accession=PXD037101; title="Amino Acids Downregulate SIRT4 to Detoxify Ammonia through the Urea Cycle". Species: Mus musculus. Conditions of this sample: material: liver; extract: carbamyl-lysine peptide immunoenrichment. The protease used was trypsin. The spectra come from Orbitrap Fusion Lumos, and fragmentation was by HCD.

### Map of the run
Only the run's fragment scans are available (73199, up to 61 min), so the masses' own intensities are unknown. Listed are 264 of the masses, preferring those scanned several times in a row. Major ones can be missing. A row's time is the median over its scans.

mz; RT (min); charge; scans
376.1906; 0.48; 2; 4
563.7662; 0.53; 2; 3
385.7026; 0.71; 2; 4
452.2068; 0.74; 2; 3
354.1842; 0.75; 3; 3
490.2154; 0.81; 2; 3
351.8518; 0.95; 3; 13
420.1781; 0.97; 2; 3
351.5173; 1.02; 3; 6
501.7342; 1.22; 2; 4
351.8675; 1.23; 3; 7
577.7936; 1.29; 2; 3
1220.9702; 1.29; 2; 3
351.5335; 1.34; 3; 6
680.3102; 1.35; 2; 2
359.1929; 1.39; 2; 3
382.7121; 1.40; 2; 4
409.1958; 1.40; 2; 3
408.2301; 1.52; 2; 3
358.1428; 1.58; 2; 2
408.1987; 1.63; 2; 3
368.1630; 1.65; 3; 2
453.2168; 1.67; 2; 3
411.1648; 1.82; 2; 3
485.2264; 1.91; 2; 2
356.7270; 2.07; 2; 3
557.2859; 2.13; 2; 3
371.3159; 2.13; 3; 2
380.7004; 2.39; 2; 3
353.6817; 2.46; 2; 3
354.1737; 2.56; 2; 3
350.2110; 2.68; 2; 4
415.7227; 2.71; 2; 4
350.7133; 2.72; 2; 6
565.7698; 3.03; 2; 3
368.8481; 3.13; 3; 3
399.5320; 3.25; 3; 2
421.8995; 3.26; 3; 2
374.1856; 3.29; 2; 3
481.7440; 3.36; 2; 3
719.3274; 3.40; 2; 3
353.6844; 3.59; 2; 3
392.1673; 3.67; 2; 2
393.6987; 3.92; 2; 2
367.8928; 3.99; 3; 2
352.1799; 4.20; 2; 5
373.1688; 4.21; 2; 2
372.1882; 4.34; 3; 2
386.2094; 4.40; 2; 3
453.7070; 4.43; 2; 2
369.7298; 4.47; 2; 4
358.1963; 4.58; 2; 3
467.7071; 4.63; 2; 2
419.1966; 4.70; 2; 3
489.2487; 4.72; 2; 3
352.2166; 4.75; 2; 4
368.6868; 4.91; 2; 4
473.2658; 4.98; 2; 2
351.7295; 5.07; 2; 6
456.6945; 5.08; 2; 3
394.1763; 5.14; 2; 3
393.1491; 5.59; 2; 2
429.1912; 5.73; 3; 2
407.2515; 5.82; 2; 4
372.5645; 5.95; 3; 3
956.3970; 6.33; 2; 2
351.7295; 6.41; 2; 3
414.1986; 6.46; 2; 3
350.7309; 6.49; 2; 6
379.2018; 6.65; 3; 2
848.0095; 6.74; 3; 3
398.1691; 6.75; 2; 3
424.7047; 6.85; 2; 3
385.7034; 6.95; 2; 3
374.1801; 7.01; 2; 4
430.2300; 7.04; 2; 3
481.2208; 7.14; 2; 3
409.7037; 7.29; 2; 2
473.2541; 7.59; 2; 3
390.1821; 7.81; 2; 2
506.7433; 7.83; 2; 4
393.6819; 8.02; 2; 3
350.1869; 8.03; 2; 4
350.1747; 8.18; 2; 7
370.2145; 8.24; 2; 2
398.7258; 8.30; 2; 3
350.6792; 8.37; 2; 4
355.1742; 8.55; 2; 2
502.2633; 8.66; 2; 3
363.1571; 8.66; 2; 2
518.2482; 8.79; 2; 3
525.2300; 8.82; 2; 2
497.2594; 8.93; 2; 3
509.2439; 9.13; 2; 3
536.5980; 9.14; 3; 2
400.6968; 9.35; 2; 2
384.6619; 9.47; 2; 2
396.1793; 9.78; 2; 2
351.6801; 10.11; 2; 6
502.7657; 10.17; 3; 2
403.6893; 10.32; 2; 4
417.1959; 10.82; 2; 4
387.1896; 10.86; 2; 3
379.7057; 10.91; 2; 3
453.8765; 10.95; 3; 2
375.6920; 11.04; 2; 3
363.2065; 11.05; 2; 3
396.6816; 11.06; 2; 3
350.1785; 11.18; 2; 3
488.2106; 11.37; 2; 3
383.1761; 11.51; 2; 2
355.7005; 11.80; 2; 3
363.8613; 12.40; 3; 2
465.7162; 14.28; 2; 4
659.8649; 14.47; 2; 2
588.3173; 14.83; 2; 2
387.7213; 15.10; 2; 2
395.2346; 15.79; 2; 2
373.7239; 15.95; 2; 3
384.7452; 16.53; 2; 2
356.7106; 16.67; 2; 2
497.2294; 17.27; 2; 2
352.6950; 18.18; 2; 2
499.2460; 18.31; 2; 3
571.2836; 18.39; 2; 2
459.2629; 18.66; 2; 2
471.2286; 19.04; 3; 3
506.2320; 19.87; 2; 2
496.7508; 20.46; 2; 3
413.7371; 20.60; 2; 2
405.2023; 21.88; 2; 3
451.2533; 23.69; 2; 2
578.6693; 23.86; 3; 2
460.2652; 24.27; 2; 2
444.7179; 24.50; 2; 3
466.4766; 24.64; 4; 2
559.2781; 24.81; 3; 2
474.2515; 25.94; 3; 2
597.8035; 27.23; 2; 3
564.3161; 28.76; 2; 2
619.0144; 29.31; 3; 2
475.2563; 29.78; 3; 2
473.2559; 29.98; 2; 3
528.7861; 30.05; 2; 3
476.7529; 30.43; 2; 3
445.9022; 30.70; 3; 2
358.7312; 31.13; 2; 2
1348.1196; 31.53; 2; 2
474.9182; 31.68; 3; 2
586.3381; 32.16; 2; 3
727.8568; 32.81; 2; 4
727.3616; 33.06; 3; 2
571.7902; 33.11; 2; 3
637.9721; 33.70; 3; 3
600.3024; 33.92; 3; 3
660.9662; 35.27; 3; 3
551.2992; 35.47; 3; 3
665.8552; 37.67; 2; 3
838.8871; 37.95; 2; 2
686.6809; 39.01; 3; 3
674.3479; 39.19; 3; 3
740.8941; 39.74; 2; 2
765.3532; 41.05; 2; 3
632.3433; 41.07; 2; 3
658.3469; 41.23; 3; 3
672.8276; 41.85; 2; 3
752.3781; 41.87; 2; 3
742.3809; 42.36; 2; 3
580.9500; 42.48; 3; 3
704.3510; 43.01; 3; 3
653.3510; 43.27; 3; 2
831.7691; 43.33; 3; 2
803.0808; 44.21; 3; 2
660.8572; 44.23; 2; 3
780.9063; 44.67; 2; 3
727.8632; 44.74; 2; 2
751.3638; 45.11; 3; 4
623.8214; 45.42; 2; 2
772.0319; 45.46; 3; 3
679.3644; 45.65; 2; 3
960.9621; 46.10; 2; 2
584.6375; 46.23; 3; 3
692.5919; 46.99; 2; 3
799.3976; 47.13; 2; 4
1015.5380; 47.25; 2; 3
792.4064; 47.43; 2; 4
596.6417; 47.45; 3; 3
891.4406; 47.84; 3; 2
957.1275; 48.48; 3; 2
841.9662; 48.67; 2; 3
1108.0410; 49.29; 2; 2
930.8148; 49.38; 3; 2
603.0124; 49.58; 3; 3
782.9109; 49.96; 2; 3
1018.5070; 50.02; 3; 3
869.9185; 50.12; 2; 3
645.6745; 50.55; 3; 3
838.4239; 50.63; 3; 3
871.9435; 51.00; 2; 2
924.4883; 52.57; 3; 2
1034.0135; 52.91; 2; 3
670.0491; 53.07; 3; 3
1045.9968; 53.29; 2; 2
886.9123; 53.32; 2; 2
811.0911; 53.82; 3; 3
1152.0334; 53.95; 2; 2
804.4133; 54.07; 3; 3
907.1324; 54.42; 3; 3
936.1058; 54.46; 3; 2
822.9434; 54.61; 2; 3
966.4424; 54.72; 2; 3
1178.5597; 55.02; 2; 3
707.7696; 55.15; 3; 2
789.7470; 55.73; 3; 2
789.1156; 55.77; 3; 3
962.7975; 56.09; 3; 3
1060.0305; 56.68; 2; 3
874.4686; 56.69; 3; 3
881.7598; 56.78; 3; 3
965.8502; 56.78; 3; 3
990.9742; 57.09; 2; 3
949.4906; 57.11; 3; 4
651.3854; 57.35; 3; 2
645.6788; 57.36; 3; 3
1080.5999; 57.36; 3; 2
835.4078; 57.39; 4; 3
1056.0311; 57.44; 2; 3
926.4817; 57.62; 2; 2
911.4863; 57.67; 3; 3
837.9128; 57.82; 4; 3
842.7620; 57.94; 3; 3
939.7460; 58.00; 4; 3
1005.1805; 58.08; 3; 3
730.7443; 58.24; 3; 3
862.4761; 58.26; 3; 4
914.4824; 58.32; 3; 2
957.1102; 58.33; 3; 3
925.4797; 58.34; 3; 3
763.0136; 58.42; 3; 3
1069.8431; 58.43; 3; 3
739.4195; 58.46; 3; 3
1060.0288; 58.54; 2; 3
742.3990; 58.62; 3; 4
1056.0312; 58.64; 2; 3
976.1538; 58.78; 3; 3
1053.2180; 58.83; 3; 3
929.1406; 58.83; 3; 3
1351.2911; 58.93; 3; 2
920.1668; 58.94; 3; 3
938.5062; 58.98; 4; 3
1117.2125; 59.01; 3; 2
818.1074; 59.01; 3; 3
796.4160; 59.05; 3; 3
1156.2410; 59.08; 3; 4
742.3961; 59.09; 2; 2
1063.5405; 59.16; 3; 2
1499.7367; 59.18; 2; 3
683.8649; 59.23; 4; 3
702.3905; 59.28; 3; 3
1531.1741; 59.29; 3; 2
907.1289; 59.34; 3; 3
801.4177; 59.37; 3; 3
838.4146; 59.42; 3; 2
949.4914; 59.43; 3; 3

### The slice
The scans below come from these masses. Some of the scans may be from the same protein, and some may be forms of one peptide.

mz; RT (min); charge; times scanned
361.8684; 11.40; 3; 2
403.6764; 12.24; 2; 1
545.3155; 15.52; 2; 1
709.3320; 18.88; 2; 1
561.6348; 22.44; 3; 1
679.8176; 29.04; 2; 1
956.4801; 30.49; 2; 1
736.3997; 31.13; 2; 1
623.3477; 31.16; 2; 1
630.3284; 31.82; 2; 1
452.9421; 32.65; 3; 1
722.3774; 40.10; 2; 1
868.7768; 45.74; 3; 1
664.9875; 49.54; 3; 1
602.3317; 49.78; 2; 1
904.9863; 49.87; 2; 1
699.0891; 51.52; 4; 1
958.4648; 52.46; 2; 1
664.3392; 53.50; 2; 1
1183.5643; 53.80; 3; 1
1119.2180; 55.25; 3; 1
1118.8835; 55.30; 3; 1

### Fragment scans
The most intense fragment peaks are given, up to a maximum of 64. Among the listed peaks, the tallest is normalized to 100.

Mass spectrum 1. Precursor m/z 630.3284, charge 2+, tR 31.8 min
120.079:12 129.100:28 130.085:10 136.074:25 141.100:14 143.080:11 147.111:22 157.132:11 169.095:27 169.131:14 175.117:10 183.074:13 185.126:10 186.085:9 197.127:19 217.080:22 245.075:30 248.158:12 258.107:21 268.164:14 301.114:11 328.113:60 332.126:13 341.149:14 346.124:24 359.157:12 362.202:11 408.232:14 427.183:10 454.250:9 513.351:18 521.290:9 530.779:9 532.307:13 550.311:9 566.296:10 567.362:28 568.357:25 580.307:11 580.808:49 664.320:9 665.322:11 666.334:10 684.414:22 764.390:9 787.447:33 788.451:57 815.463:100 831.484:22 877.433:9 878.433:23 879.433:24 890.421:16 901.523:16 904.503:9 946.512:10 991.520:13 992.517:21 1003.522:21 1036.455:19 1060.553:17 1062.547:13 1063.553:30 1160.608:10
Assigned peaks: 129.10 -> y1-H2O, 130.09 -> y1-NH3, 147.11 -> y1, 217.08 -> a2, 245.08 -> b2, 248.16 -> y2, 328.11 -> b3-H2O, 346.12 -> b3, 362.20 -> y3, 408.23 -> y8^2, 427.18 -> b4-H2O, 532.31 -> y5, 815.46 -> y8
Peptide matches: {"DETVPSVGINTK": "99%"}

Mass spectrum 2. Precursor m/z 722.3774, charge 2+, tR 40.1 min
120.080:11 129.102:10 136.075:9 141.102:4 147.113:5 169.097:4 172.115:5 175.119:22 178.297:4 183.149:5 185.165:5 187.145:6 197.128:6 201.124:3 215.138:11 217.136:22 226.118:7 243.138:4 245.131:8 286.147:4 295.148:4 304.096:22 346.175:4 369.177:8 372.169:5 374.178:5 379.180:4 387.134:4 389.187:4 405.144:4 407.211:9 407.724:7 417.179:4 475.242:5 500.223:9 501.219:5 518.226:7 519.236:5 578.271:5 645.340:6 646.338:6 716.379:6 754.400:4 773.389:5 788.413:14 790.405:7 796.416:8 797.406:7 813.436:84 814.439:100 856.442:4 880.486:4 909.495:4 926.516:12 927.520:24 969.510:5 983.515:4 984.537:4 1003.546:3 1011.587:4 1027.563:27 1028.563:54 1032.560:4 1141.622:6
Assigned peaks: 136.08 -> immonium Y, 175.12 -> y1, 226.12 -> int PAG, 295.15 -> y2-NH3, 304.10 -> b3, 389.19 -> a4, 417.18 -> b4, 475.24 -> y3, 500.22 -> b5-H2O, 518.23 -> b5, 645.34 -> y5, 716.38 -> y6, 796.42 -> y7-NH3, 813.44 -> y7, 909.50 -> y8-NH3, 926.52 -> y8, 969.51 -> b10, 1027.56 -> y9
Peptide matches: {"GDMITLPAGIYHR": "99%"}

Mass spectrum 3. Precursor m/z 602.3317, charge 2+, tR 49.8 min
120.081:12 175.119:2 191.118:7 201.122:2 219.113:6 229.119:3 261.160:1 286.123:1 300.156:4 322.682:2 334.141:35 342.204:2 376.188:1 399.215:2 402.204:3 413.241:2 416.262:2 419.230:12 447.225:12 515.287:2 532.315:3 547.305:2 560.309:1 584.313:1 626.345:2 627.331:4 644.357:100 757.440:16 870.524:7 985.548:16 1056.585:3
Assigned peaks: 120.08 -> immonium F, 175.12 -> y1, 191.12 -> a2, 201.12 -> int DL-CO, 219.11 -> b2, 229.12 -> int DL, 286.12 -> int PMG, 300.16 -> int ADL, 322.68 -> y6^2, 334.14 -> b3, 342.20 -> int DLI, 413.24 -> int ADLI, 416.26 -> y4, 419.23 -> a4, 447.23 -> b4, 532.32 -> a5, 547.31 -> y5, 560.31 -> b5, 627.33 -> y6-NH3, 644.36 -> y6, 757.44 -> y7, 870.52 -> y8, 985.55 -> y9, 1056.59 -> y10
Peptide matches: {"FADLIPMGLAR": "99%"}

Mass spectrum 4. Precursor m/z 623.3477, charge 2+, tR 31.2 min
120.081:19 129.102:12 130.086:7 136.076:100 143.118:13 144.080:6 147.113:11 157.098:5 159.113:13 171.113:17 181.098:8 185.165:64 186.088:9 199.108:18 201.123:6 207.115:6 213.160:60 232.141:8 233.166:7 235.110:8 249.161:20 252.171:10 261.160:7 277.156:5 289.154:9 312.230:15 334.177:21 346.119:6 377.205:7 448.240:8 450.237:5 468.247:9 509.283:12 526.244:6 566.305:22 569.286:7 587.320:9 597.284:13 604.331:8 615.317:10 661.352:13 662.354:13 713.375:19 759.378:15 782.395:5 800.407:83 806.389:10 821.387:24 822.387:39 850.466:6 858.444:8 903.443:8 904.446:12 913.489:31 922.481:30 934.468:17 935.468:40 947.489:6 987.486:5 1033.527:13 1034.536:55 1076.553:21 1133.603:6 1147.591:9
Assigned peaks: 129.10 -> y1-H2O, 130.09 -> y1-NH3, 147.11 -> y1, 185.17 -> a2, 213.16 -> b2, 312.23 -> b3, 346.12 -> int C[Carbamidomethyl]GQ, 604.33 -> y5, 661.35 -> y6, 821.39 -> y7, 934.47 -> y8, 1033.53 -> y9
Peptide matches: {"IVVLC[Carbamidomethyl]GQETVK": "99%"}

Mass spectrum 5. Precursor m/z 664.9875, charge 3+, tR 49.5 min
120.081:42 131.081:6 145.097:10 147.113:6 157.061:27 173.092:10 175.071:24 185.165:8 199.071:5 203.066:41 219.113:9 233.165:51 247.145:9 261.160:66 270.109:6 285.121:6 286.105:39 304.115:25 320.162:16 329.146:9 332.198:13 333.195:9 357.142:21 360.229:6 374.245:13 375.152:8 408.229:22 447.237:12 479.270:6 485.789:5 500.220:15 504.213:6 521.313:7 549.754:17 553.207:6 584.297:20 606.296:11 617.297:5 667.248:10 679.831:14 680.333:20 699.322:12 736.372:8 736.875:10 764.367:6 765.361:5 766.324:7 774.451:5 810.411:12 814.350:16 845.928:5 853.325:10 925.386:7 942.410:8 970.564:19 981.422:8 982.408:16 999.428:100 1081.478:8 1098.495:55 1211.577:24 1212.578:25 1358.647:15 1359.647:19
Assigned peaks: 120.08 -> immonium F, 145.10 -> int TA-CO, 147.11 -> y1, 173.09 -> int TA, 175.07 -> a2, 203.07 -> b2, 219.11 -> int AF, 233.17 -> int FL-CO, 261.16 -> int FL, 286.11 -> b3-H2O, 304.12 -> b3, 320.16 -> int TAF, 332.20 -> int AFL, 333.20 -> y2, 357.14 -> b4-H2O, 360.23 -> int FLV, 374.25 -> int LFL, 375.15 -> b4, 408.23 -> int FLF, 447.24 -> y3, 479.27 -> int AFLF, 500.22 -> y8^2, 504.21 -> b5-H2O, 521.31 -> int FLFL, 549.75 -> y9^2, 584.30 -> y4, 606.30 -> y10^2, 617.30 -> b6-H2O, 679.83 -> y11^2, 680.33 -> y11^2 13C, 699.32 -> y5, 736.37 -> y12^2, 736.88 -> y12^2 13C, 764.37 -> b7-H2O, 814.35 -> y6, 925.39 -> y7-NH3, 942.41 -> y7, 981.42 -> y8-H2O, 982.41 -> y8-NH3, 999.43 -> y8, 1081.48 -> y9-NH3, 1098.50 -> y9, 1211.58 -> y10, 1212.58 -> y10 13C, 1358.65 -> y11, 1359.65 -> y11 13C
Peptide matches: {"SDTAFLFLVGQDDHNWK": "99%"}

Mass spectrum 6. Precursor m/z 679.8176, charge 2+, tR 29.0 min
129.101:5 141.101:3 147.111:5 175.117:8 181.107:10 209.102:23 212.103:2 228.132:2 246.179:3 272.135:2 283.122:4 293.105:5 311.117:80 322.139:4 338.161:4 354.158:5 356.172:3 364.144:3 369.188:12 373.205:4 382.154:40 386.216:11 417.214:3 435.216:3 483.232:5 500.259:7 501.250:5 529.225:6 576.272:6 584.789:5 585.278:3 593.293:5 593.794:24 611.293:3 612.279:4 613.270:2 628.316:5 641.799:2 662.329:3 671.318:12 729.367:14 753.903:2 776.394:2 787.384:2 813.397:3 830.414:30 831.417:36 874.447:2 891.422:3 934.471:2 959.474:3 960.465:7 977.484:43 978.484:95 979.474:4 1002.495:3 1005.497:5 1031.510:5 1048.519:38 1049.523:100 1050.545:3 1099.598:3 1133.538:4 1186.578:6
Assigned peaks: 175.12 -> y1, 209.10 -> int HA, 212.10 -> int NP, 272.14 -> y2-NH3, 283.12 -> a2, 293.11 -> b2-H2O, 311.12 -> b2, 354.16 -> a3, 356.17 -> int HAF, 364.14 -> b3-H2O, 369.19 -> y3-NH3, 382.15 -> b3, 386.22 -> y3, 483.23 -> y4-NH3, 500.26 -> y4, 529.23 -> b4, 593.29 -> y10^2, 611.29 -> y5-NH3, 628.32 -> y5, 729.37 -> y6, 830.41 -> y7, 959.47 -> y8-H2O, 977.48 -> y8, 1048.52 -> y9
Peptide matches: {"[Acetyl]-MHAFTTQNPNR": "99%"}

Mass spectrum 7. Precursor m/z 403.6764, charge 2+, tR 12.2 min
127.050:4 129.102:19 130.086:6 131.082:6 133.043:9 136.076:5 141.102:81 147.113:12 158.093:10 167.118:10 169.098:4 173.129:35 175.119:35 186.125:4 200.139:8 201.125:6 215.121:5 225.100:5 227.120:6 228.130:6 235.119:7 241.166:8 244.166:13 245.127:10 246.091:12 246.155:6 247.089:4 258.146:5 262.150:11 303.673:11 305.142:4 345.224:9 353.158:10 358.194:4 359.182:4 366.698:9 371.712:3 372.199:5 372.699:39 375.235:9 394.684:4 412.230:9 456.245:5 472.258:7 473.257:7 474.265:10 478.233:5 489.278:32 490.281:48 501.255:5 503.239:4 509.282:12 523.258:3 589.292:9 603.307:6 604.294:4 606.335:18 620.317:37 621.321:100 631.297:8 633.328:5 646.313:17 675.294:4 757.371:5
Assigned peaks: 133.04 -> a1, 158.09 -> y1-NH3, 175.12 -> y1, 246.16 -> y2, 345.22 -> y3, 474.27 -> y4, 589.29 -> y5, 646.31 -> y6
Peptide matches: {"C[Carbamidomethyl]GDEVAR": "90%"}

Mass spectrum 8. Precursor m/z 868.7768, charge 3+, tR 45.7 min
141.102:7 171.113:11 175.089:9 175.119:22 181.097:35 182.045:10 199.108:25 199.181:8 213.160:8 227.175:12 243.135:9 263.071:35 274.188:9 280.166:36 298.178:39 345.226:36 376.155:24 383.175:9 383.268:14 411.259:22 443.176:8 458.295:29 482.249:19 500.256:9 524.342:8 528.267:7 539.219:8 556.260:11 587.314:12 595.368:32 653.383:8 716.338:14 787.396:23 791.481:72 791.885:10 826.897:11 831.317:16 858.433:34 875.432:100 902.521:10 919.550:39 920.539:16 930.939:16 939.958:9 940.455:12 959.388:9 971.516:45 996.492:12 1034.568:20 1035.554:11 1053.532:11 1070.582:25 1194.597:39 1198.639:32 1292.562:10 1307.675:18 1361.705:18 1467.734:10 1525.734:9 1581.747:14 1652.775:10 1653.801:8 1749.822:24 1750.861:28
Assigned peaks: 171.11 -> int AV, 175.09 -> a2, 175.12 -> y1, 181.10 -> int PT-H2O, 199.11 -> int PT, 199.18 -> int IL-CO, 213.16 -> int VI, 227.18 -> int IL, 243.14 -> int LE, 274.19 -> y2, 280.17 -> int PTV-H2O, 298.18 -> int PTV, 345.23 -> y3, 383.18 -> b4-H2O, 411.26 -> int PTVI, 482.25 -> b5-H2O, 500.26 -> b5, 524.34 -> int PTVIL, 595.37 -> y5, 653.38 -> int PTVILE, 791.48 -> y7, 826.90 -> y15^2, 875.43 -> y16^2, 902.52 -> y8-NH3, 919.55 -> y8, 930.94 -> y17-H2O^2, 939.96 -> y17^2, 940.46 -> y17^2 13C, 996.49 -> y18^2, 1034.57 -> y9, 1194.60 -> y10, 1307.68 -> y11, 1467.73 -> y12, 1581.75 -> y14, 1652.78 -> y15, 1749.82 -> y16
Peptide matches: {"MAPTVILEPAGGC[Carbamidomethyl]LC[Carbamidomethyl]DQPVHIAVR": "99%"}

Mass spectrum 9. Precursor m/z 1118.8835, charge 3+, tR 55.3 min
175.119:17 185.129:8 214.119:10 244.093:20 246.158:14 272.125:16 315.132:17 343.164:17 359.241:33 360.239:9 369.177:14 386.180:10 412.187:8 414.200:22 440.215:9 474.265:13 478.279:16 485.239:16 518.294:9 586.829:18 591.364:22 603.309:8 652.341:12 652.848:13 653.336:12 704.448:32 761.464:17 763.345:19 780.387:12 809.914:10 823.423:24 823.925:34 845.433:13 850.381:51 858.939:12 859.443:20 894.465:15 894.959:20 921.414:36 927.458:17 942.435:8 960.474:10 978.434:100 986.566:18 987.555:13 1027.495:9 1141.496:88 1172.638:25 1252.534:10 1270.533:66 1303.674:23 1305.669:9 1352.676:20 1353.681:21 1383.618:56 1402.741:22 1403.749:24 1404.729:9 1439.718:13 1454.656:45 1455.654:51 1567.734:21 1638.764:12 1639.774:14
Assigned peaks: 175.12 -> y1, 185.13 -> int AL, 214.12 -> int VN, 244.09 -> int NE, 246.16 -> y2, 272.13 -> int EAA, 315.13 -> int NEA, 343.16 -> int VNE, 359.24 -> y3, 414.20 -> int VNEA, 474.27 -> y4, 478.28 -> b5, 586.83 -> b13^2, 591.36 -> b6, 603.31 -> y5, 652.34 -> b14^2, 652.85 -> b14^2 13C, 704.45 -> b7, 761.46 -> b8, 763.35 -> y6, 823.42 -> b17^2, 823.93 -> b17^2 13C, 850.38 -> y7, 858.94 -> b18^2, 859.44 -> b18^2 13C, 894.47 -> b19^2, 894.96 -> b19^2 13C, 921.41 -> y8, 978.43 -> y9, 986.57 -> b11, 1141.50 -> y10, 1172.64 -> b13, 1252.53 -> y11-H2O, 1270.53 -> y11, 1303.67 -> b14, 1383.62 -> y12, 1402.74 -> b15, 1403.75 -> b15 13C, 1454.66 -> y13, 1455.65 -> y13 13C, 1567.73 -> y14, 1638.76 -> y15, 1639.77 -> y15 13C
Peptide matches: {"VLGAHILGPGAGEMVNEAALALEYGASC[Carbamidomethyl]EDIAR": "99%"}

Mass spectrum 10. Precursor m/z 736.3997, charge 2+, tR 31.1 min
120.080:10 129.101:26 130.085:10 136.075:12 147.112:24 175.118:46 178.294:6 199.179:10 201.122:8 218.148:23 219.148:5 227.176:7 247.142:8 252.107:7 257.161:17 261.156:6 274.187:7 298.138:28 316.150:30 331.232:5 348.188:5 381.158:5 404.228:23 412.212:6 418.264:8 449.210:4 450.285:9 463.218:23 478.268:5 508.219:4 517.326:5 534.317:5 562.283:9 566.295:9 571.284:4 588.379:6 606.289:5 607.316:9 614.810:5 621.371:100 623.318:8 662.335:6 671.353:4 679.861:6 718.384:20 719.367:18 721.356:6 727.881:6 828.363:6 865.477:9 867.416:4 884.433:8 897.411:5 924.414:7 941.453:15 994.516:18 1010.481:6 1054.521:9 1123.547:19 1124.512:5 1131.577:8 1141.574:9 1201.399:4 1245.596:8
Assigned peaks: 129.10 -> y1-H2O, 130.09 -> y1-NH3, 136.08 -> immonium Y, 147.11 -> y1, 199.18 -> a2, 201.12 -> y2-NH3, 218.15 -> y2, 227.18 -> b2, 331.23 -> y3, 418.26 -> y4, 450.29 -> a4, 478.27 -> b4, 562.28 -> b10-H2O^2, 566.30 -> y10^2, 571.28 -> b10^2, 588.38 -> y6, 607.32 -> b5, 614.81 -> y11-NH3^2, 623.32 -> y11^2, 671.35 -> y12-NH3^2, 679.86 -> y12^2, 721.36 -> b6, 727.88 -> prec-NH3^2, 865.48 -> y8, 867.42 -> b7-NH3, 884.43 -> b7, 924.41 -> b8-NH3, 941.45 -> b8, 994.52 -> y9, 1054.52 -> b9, 1123.55 -> b10-H2O, 1131.58 -> y10, 1141.57 -> b10
Peptide matches: {"ILNHENYGLSIAK": "99%"}

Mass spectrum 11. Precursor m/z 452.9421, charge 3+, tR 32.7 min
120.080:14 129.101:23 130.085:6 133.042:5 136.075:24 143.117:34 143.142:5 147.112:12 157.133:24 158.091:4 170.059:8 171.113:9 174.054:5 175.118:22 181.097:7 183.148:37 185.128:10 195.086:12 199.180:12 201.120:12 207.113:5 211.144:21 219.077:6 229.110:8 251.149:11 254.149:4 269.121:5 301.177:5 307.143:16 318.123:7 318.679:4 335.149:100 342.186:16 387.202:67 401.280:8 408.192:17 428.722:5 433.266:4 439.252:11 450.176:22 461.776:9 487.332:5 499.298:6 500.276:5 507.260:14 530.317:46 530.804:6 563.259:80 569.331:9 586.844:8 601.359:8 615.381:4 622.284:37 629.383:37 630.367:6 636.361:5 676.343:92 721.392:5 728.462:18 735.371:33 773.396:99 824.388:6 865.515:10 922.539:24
Assigned peaks: 157.13 -> a2, 158.09 -> y1-NH3, 175.12 -> y1, 185.13 -> b2, 401.28 -> y3, 433.27 -> y7^2, 461.78 -> y8^2, 586.84 -> y10^2, 728.46 -> y6, 865.52 -> y7, 922.54 -> y8
Peptide matches: {"ALLHGHVVELLR": "99%"}
Probable co-eluting peptide: GLLDVTC[Carbamidomethyl]K (2+), giving 147.11 -> y1, 171.11 -> b2, 307.14 -> y2, 408.19 -> y3, 507.26 -> y4, 622.28 -> y5, 735.37 -> y6

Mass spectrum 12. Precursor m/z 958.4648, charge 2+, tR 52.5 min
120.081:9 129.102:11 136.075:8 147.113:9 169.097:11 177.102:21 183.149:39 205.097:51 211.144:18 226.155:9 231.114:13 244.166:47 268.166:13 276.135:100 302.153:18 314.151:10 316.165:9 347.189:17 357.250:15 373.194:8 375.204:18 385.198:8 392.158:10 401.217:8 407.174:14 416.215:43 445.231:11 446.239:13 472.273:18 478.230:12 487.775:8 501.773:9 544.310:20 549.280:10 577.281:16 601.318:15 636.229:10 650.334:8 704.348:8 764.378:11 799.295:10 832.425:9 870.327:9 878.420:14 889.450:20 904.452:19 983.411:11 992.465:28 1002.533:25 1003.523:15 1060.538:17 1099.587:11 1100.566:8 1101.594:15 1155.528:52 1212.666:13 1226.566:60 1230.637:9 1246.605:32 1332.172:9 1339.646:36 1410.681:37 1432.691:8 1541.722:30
Assigned peaks: 120.08 -> immonium F, 129.10 -> y1-H2O, 136.08 -> immonium Y, 147.11 -> y1, 177.10 -> a2, 183.15 -> int LP-CO, 205.10 -> b2, 211.14 -> int LP, 226.16 -> y2-H2O, 231.11 -> int VM, 244.17 -> y2, 276.14 -> b3, 302.15 -> int AVM, 357.25 -> y3, 375.20 -> b4, 392.16 -> int YNN, 472.27 -> y4, 549.28 -> a6, 577.28 -> b6, 601.32 -> y5, 764.38 -> y6, 878.42 -> y7, 992.47 -> y8, 1155.53 -> y9, 1226.57 -> y10, 1339.65 -> y11, 1410.68 -> y12, 1541.72 -> y13
Peptide matches: {"GFAVMALAYNNYEDLPK": "99%"}

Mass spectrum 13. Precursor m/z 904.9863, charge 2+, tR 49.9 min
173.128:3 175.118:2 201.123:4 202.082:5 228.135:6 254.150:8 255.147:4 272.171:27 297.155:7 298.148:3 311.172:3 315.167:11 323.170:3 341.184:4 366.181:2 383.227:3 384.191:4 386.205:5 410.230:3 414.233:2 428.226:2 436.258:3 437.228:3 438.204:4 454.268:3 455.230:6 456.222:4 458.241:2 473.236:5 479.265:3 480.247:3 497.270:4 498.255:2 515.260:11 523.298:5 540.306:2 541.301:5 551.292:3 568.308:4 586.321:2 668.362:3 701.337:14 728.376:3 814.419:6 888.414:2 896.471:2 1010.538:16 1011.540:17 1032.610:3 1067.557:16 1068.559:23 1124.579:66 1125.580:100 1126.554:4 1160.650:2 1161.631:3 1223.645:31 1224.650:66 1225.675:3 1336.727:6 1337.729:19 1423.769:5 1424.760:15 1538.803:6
Assigned peaks: 173.13 -> int SL-CO, 175.12 -> y1, 201.12 -> int SL, 202.08 -> int NS, 228.14 -> int LN, 254.15 -> b3-H2O, 255.15 -> y2-NH3, 272.17 -> y2, 297.16 -> int SLN-H2O, 311.17 -> int VGGP, 315.17 -> int SLN, 384.19 -> y3-NH3, 386.21 -> b4, 414.23 -> int NSLV, 455.23 -> b5-H2O, 458.24 -> y4, 473.24 -> b5, 497.27 -> y9-NH3^2, 515.26 -> y5, 568.31 -> b6-H2O, 586.32 -> b6, 668.36 -> b7-NH3, 701.34 -> y6, 814.42 -> y7, 896.47 -> b10, 1010.54 -> y9, 1011.54 -> y9 13C, 1067.56 -> y10, 1124.58 -> y11, 1223.65 -> y12, 1336.73 -> y13, 1423.77 -> y14
Peptide matches: {"ASLNSLVGGPVIWGGEPR": "99%"}

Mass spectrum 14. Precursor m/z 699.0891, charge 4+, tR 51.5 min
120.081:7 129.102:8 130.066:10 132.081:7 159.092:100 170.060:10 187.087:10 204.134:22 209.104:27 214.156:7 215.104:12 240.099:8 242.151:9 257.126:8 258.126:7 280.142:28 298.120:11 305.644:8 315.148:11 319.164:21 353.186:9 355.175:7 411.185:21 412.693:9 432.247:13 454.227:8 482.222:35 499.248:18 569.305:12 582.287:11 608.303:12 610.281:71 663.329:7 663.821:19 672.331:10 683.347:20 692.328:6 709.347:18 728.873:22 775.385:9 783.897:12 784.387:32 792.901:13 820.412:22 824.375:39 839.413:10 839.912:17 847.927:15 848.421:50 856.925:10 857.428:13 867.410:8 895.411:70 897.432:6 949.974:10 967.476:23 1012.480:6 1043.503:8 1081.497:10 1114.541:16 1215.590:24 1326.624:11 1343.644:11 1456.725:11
Assigned peaks: 120.08 -> immonium F, 129.10 -> y1-H2O, 159.09 -> immonium W, 204.13 -> y2, 209.10 -> b2, 214.16 -> int QL-CO, 215.10 -> int VD, 242.15 -> int QL, 257.13 -> int QQ, 258.13 -> int AW, 280.14 -> b3, 305.64 -> b6^2, 315.15 -> int WQ, 319.16 -> y3, 355.18 -> b7^2, 411.19 -> b4, 412.69 -> b8^2, 432.25 -> y4, 454.23 -> a5, 482.22 -> b5, 569.31 -> y5, 582.29 -> a6, 608.30 -> y10^2, 610.28 -> b6, 663.33 -> y11-H2O^2, 663.82 -> y11-NH3^2, 672.33 -> y11^2, 683.35 -> y6, 692.33 -> b7-NH3, 709.35 -> b7, 728.87 -> y12^2, 783.90 -> y13-H2O^2, 784.39 -> y13-NH3^2, 792.90 -> y13^2, 820.41 -> y7, 824.38 -> b8, 847.93 -> y14-H2O^2, 848.42 -> y14-NH3^2, 856.93 -> y14^2, 857.43 -> y14^2 13C, 895.41 -> b9, 949.97 -> y15^2, 967.48 -> y8, 1081.50 -> b10, 1114.54 -> y9, 1215.59 -> y10, 1326.62 -> y11-NH3, 1343.64 -> y11, 1456.73 -> y12
Peptide matches: {"AHAMAQVDAWQQLQTFFHNHLDGK": "99%"}

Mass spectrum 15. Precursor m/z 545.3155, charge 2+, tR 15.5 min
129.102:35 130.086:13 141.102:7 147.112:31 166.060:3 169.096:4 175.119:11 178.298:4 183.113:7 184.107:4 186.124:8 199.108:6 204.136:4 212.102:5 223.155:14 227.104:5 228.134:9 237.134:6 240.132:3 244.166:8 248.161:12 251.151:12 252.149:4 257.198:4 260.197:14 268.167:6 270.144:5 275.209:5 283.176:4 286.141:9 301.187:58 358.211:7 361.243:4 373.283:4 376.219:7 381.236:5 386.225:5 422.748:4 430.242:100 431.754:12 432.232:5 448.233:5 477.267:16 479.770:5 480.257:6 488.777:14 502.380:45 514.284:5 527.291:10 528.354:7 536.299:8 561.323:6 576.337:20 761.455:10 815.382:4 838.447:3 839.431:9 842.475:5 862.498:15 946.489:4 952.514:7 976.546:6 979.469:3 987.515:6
Assigned peaks: 129.10 -> y1-H2O, 130.09 -> y1-NH3, 147.11 -> y1, 228.13 -> b2, 248.16 -> y2, 301.19 -> a3, 358.21 -> y4-H2O, 376.22 -> y4, 381.24 -> y7^2, 386.23 -> b7^2, 422.75 -> y8-H2O^2, 431.75 -> y8^2, 477.27 -> y5, 479.77 -> y9-H2O^2, 480.26 -> y9-NH3^2, 488.78 -> y9^2, 576.34 -> y6, 761.46 -> y7, 842.48 -> b8, 862.50 -> y8, 976.55 -> y9
Peptide matches: {"LNTK[Carbamidomethyl]VTGATK": "90%"}

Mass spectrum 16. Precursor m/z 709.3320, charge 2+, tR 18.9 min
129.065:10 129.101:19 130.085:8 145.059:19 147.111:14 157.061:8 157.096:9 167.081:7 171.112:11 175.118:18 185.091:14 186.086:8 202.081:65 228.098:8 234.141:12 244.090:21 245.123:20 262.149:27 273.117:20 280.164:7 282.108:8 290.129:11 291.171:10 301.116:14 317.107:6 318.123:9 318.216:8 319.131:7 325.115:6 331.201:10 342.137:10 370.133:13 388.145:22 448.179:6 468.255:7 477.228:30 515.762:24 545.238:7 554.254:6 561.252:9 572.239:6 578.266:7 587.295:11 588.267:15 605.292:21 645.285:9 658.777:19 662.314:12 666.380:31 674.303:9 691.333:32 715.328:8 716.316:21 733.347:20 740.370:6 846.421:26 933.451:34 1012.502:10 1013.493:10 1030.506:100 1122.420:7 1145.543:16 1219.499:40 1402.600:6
Assigned peaks: 129.07 -> int GA, 129.10 -> y1-H2O, 130.09 -> y1-NH3, 145.06 -> b2, 147.11 -> y1, 157.10 -> int PS-CO, 167.08 -> int PS-H2O, 185.09 -> int PS, 186.09 -> int QG, 202.08 -> b3, 234.14 -> y2, 244.09 -> int GAD, 245.12 -> a4, 273.12 -> b4, 291.17 -> y3, 370.13 -> b5-H2O, 388.15 -> b5, 477.23 -> y5, 515.76 -> y10^2, 572.24 -> b7, 588.27 -> y6-NH3, 605.29 -> y6, 715.33 -> y7-H2O, 716.32 -> y7-NH3, 733.35 -> y7, 846.42 -> y8, 933.45 -> y9, 1012.50 -> y10-H2O, 1013.49 -> y10-NH3, 1030.51 -> y10, 1145.54 -> y11
Peptide matches: {"SGGADPSLQQGEGSK": "99%"}

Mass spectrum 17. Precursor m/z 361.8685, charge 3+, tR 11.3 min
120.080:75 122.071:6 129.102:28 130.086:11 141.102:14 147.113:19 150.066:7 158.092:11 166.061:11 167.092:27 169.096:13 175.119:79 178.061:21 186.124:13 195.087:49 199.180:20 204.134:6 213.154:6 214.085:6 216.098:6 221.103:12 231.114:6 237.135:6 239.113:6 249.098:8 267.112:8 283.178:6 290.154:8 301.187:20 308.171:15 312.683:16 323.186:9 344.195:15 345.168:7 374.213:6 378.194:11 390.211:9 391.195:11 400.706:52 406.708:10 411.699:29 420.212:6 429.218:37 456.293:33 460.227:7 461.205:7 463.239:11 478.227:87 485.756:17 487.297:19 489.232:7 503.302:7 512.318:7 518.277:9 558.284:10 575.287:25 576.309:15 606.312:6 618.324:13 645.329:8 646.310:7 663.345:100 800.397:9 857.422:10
Assigned peaks: 158.09 -> y1-NH3, 175.12 -> y1, 199.18 -> a2, 308.17 -> int LGH, 391.20 -> y3, 400.71 -> y6^2, 420.21 -> y7-H2O^2, 429.22 -> y7^2, 461.21 -> y4-NH3, 478.23 -> y4, 485.76 -> y8^2, 489.23 -> int K[Carbamidomethyl]STD, 645.33 -> y5-H2O, 646.31 -> y5-NH3, 663.35 -> y5, 800.40 -> y6, 857.42 -> y7
Peptide matches: {"ILGHK[Carbamidomethyl]STDR": "75%"}

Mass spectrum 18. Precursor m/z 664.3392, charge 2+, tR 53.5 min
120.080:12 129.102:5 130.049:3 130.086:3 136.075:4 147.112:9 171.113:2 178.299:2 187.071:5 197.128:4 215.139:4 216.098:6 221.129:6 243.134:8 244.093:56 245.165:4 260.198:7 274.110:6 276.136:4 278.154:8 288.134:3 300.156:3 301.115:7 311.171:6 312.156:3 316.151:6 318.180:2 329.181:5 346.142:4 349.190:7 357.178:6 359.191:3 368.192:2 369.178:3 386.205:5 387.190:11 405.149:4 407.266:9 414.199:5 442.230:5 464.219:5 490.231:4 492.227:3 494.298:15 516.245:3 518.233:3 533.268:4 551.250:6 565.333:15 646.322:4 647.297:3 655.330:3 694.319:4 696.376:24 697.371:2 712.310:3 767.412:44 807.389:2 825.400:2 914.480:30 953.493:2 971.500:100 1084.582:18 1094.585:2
Assigned peaks: 120.08 -> immonium F, 129.10 -> y1-H2O, 130.09 -> y1-NH3, 147.11 -> y1, 171.11 -> int LG, 187.07 -> int GE, 215.14 -> int EL-CO, 216.10 -> a3, 243.13 -> int EL, 244.09 -> b3, 260.20 -> y2, 276.14 -> int GFA, 300.16 -> int GEL, 318.18 -> int LGF, 329.18 -> a4, 357.18 -> b4, 386.21 -> a5, 407.27 -> y3, 414.20 -> b5, 494.30 -> y4, 565.33 -> y5, 655.33 -> prec-H2O^2, 696.38 -> y6, 767.41 -> y7, 914.48 -> y8, 953.49 -> y9-H2O, 971.50 -> y9, 1084.58 -> y10
Peptide matches: {"GGELGFAMASFLK": "99%"}

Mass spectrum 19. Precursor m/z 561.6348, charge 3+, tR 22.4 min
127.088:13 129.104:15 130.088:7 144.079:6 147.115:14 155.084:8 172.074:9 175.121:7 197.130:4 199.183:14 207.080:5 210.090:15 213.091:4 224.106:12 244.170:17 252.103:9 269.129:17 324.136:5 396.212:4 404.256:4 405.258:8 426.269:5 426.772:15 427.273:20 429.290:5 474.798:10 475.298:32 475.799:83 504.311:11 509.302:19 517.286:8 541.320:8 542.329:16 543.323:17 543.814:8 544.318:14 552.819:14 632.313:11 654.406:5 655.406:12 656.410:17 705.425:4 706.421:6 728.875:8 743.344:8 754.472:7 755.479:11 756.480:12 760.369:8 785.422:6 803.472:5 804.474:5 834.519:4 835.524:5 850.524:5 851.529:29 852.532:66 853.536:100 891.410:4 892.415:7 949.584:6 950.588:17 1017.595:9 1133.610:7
Assigned peaks: 129.10 -> y1-H2O, 130.09 -> y1-NH3, 147.12 -> y1, 199.18 -> a2, 244.17 -> y2, 429.29 -> y4, 728.88 -> y13^2, 785.42 -> y14^2, 1133.61 -> y10
Peptide matches: {"IIEGHYNGEQLGKPK": "90%"}

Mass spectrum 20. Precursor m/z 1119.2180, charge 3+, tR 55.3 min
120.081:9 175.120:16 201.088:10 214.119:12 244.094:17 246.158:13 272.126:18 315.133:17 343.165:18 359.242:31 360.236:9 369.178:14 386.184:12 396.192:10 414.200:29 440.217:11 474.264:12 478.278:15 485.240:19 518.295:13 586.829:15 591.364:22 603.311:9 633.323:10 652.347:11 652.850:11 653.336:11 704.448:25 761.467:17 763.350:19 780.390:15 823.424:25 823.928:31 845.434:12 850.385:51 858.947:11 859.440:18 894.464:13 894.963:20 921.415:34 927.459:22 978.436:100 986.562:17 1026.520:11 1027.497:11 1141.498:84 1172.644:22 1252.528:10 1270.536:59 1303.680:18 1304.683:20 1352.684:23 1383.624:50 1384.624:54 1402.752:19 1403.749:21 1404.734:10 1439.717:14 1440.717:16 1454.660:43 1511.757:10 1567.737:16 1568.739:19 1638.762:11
Assigned peaks: 175.12 -> y1, 201.09 -> int EA, 214.12 -> int VN, 244.09 -> int NE, 246.16 -> y2, 272.13 -> int EAA, 315.13 -> int NEA, 343.17 -> int VNE, 359.24 -> y3, 414.20 -> int VNEA, 474.26 -> y4, 478.28 -> b5, 586.83 -> b13^2, 591.36 -> b6, 603.31 -> y5, 652.35 -> b14^2, 652.85 -> b14^2 13C, 704.45 -> b7, 761.47 -> b8, 763.35 -> y6, 823.42 -> b17^2, 823.93 -> b17^2 13C, 850.39 -> y7, 858.95 -> b18^2, 894.46 -> b19^2, 894.96 -> b19^2 13C, 921.42 -> y8, 978.44 -> y9, 1141.50 -> y10, 1172.64 -> b13, 1252.53 -> y11-H2O, 1270.54 -> y11, 1303.68 -> b14, 1304.68 -> b14 13C, 1383.62 -> y12, 1384.62 -> y12 13C, 1402.75 -> b15, 1403.75 -> b15 13C, 1454.66 -> y13, 1567.74 -> y14, 1568.74 -> y14 13C, 1638.76 -> y15
Peptide matches: {"VLGAHILGPGAGEMVNEAALALEYGASC[Carbamidomethyl]EDIAR with an M+1 precursor": "85%"}

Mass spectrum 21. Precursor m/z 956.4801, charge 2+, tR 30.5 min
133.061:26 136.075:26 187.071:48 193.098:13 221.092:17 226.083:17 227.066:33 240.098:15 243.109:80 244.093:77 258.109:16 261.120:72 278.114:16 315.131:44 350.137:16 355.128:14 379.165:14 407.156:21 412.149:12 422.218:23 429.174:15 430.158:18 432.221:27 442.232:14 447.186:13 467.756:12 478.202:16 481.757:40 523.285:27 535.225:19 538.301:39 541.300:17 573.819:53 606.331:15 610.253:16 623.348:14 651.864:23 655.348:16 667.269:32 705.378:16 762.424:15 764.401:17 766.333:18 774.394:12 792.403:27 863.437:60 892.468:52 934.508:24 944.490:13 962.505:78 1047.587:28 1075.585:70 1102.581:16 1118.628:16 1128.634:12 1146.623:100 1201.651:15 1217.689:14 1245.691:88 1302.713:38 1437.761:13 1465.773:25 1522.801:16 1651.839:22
Assigned peaks: 133.06 -> y1, 136.08 -> immonium Y, 187.07 -> int GE, 193.10 -> int GY-CO, 221.09 -> int GY, 240.10 -> int EQ-H2O, 243.11 -> y2-H2O, 244.09 -> y2-NH3, 258.11 -> int EQ, 261.12 -> y2, 278.11 -> int GYG, 315.13 -> int GEQ, 350.14 -> int YGE, 407.16 -> int GYGE, 422.22 -> int VNHA, 429.17 -> y4-H2O, 430.16 -> y4-NH3, 442.23 -> b4, 447.19 -> y4, 481.76 -> b9^2, 523.29 -> b5-H2O, 538.30 -> b10^2, 541.30 -> b5, 573.82 -> b11^2, 610.25 -> y5, 623.35 -> b12^2, 651.86 -> b13^2, 655.35 -> b6, 667.27 -> y6, 764.40 -> a7, 766.33 -> y7, 774.39 -> b7-H2O, 792.40 -> b7, 863.44 -> b8, 934.51 -> a9, 944.49 -> b9-H2O, 962.51 -> b9, 1075.59 -> b10, 1118.63 -> a11, 1128.63 -> b11-H2O, 1146.62 -> b11, 1245.69 -> b12, 1302.71 -> b13, 1465.77 -> b14, 1522.80 -> b15, 1651.84 -> b16
Peptide matches: {"TPDKVNHAVLAVGYGEQN": "99%"}

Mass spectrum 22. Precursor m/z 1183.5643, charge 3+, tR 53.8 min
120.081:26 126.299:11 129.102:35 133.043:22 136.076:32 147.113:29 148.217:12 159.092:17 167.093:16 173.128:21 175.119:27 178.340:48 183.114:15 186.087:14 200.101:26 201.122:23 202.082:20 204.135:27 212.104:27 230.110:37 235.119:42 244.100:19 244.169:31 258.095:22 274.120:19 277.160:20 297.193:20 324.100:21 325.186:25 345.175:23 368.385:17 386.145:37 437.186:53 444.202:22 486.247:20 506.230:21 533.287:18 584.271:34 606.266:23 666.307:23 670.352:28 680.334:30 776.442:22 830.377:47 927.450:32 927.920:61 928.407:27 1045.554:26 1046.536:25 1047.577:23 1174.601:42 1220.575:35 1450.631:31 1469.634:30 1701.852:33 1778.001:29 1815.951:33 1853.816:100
Assigned peaks: 120.08 -> immonium F, 129.10 -> y1-H2O, 133.04 -> immonium C(cam), 136.08 -> immonium Y, 147.11 -> y1, 204.14 -> y2, 212.10 -> b3-H2O, 230.11 -> b3, 325.19 -> b4-H2O, 386.15 -> int PC[Carbamidomethyl]Q, 437.19 -> int LC[Carbamidomethyl]Y, 533.29 -> y5, 670.35 -> y6, 830.38 -> y7, 1220.58 -> y10, 1853.82 -> y15
Peptide matches: {"AASLC[Carbamidomethyl]YLLSNEGTISLPC[Carbamidomethyl]QTFYQVC[Carbamidomethyl]HETVGK with an M+2 precursor": "90%"}

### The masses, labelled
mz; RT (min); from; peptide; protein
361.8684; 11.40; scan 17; ILGHK[Carbamidomethyl]STDR (uncertain); Dld, if the peptide is right
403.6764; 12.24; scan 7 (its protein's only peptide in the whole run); C[Carbamidomethyl]GDEVAR; Phka1 (rests on one peptide)
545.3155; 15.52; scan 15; LNTK[Carbamidomethyl]VTGATK; Dld
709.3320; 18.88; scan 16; SGGADPSLQQGEGSK; Srp19
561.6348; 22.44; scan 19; IIEGHYNGEQLGKPK; Gpam
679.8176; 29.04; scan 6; [Acetyl]-MHAFTTQNPNR; Acot3
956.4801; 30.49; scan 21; TPDKVNHAVLAVGYGEQN; Ctsh
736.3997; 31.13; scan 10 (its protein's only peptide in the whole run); ILNHENYGLSIAK; Fmo4 (rests on one peptide)
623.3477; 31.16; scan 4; IVVLC[Carbamidomethyl]GQETVK; Cyp2a4
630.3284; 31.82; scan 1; DETVPSVGINTK; Acot3
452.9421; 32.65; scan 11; ALLHGHVVELLR; Gpam
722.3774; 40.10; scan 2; GDMITLPAGIYHR; Adi1
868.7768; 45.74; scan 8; MAPTVILEPAGGC[Carbamidomethyl]LC[Carbamidomethyl]DQPVHIAVR; Acot3
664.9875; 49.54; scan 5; SDTAFLFLVGQDDHNWK; Acot3 (or a close relative)
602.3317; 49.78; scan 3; FADLIPMGLAR; Cyp2a4
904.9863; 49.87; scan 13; ASLNSLVGGPVIWGGEPR; Acot3
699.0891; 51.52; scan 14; AHAMAQVDAWQQLQTFFHNHLDGK; Acot3
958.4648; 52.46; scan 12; GFAVMALAYNNYEDLPK; Acot3
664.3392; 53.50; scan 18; GGELGFAMASFLK; Acot3
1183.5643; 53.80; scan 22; AASLC[Carbamidomethyl]YLLSNEGTISLPC[Carbamidomethyl]QTFYQVC[Carbamidomethyl]HETVGK with an M+2 precursor; Gpam
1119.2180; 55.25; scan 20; VLGAHILGPGAGEMVNEAALALEYGASC[Carbamidomethyl]EDIAR with an M+1 precursor; Dld
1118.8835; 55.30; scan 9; VLGAHILGPGAGEMVNEAALALEYGASC[Carbamidomethyl]EDIAR; Dld

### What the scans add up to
- Scans 1, 5, 6, 8, 12, 13, 14 and 18: 8 peptides of Acyl-coenzyme A thioesterase 3 (Acot3, Q9QYR7). These scans cover residues 1-35, 193-209, 245-257, 280-291, 325-341 and 383-424 of its 432 residues. 1 of the peptides could also come from a close relative.
- Scans 3 and 4: 2 peptides of Cytochrome P450 2A4 (Cyp2a4, P15392). These scans cover residues 78-88 and 362-372 of its 494 residues.
- Scans 9, 15 and 20: 2 peptides of Dihydrolipoyl dehydrogenase, mitochondrial (Dld, O08749). These scans cover residues 274-283 and 450-482 of its 509 residues. Scan 17 may belong here too.
- Scans 11, 19 and 22: 3 peptides of Glycerol-3-phosphate acyltransferase 1, mitochondrial (Gpam, Q61586). These scans cover residues 294-305, 359-373 and 619-649 of its 827 residues.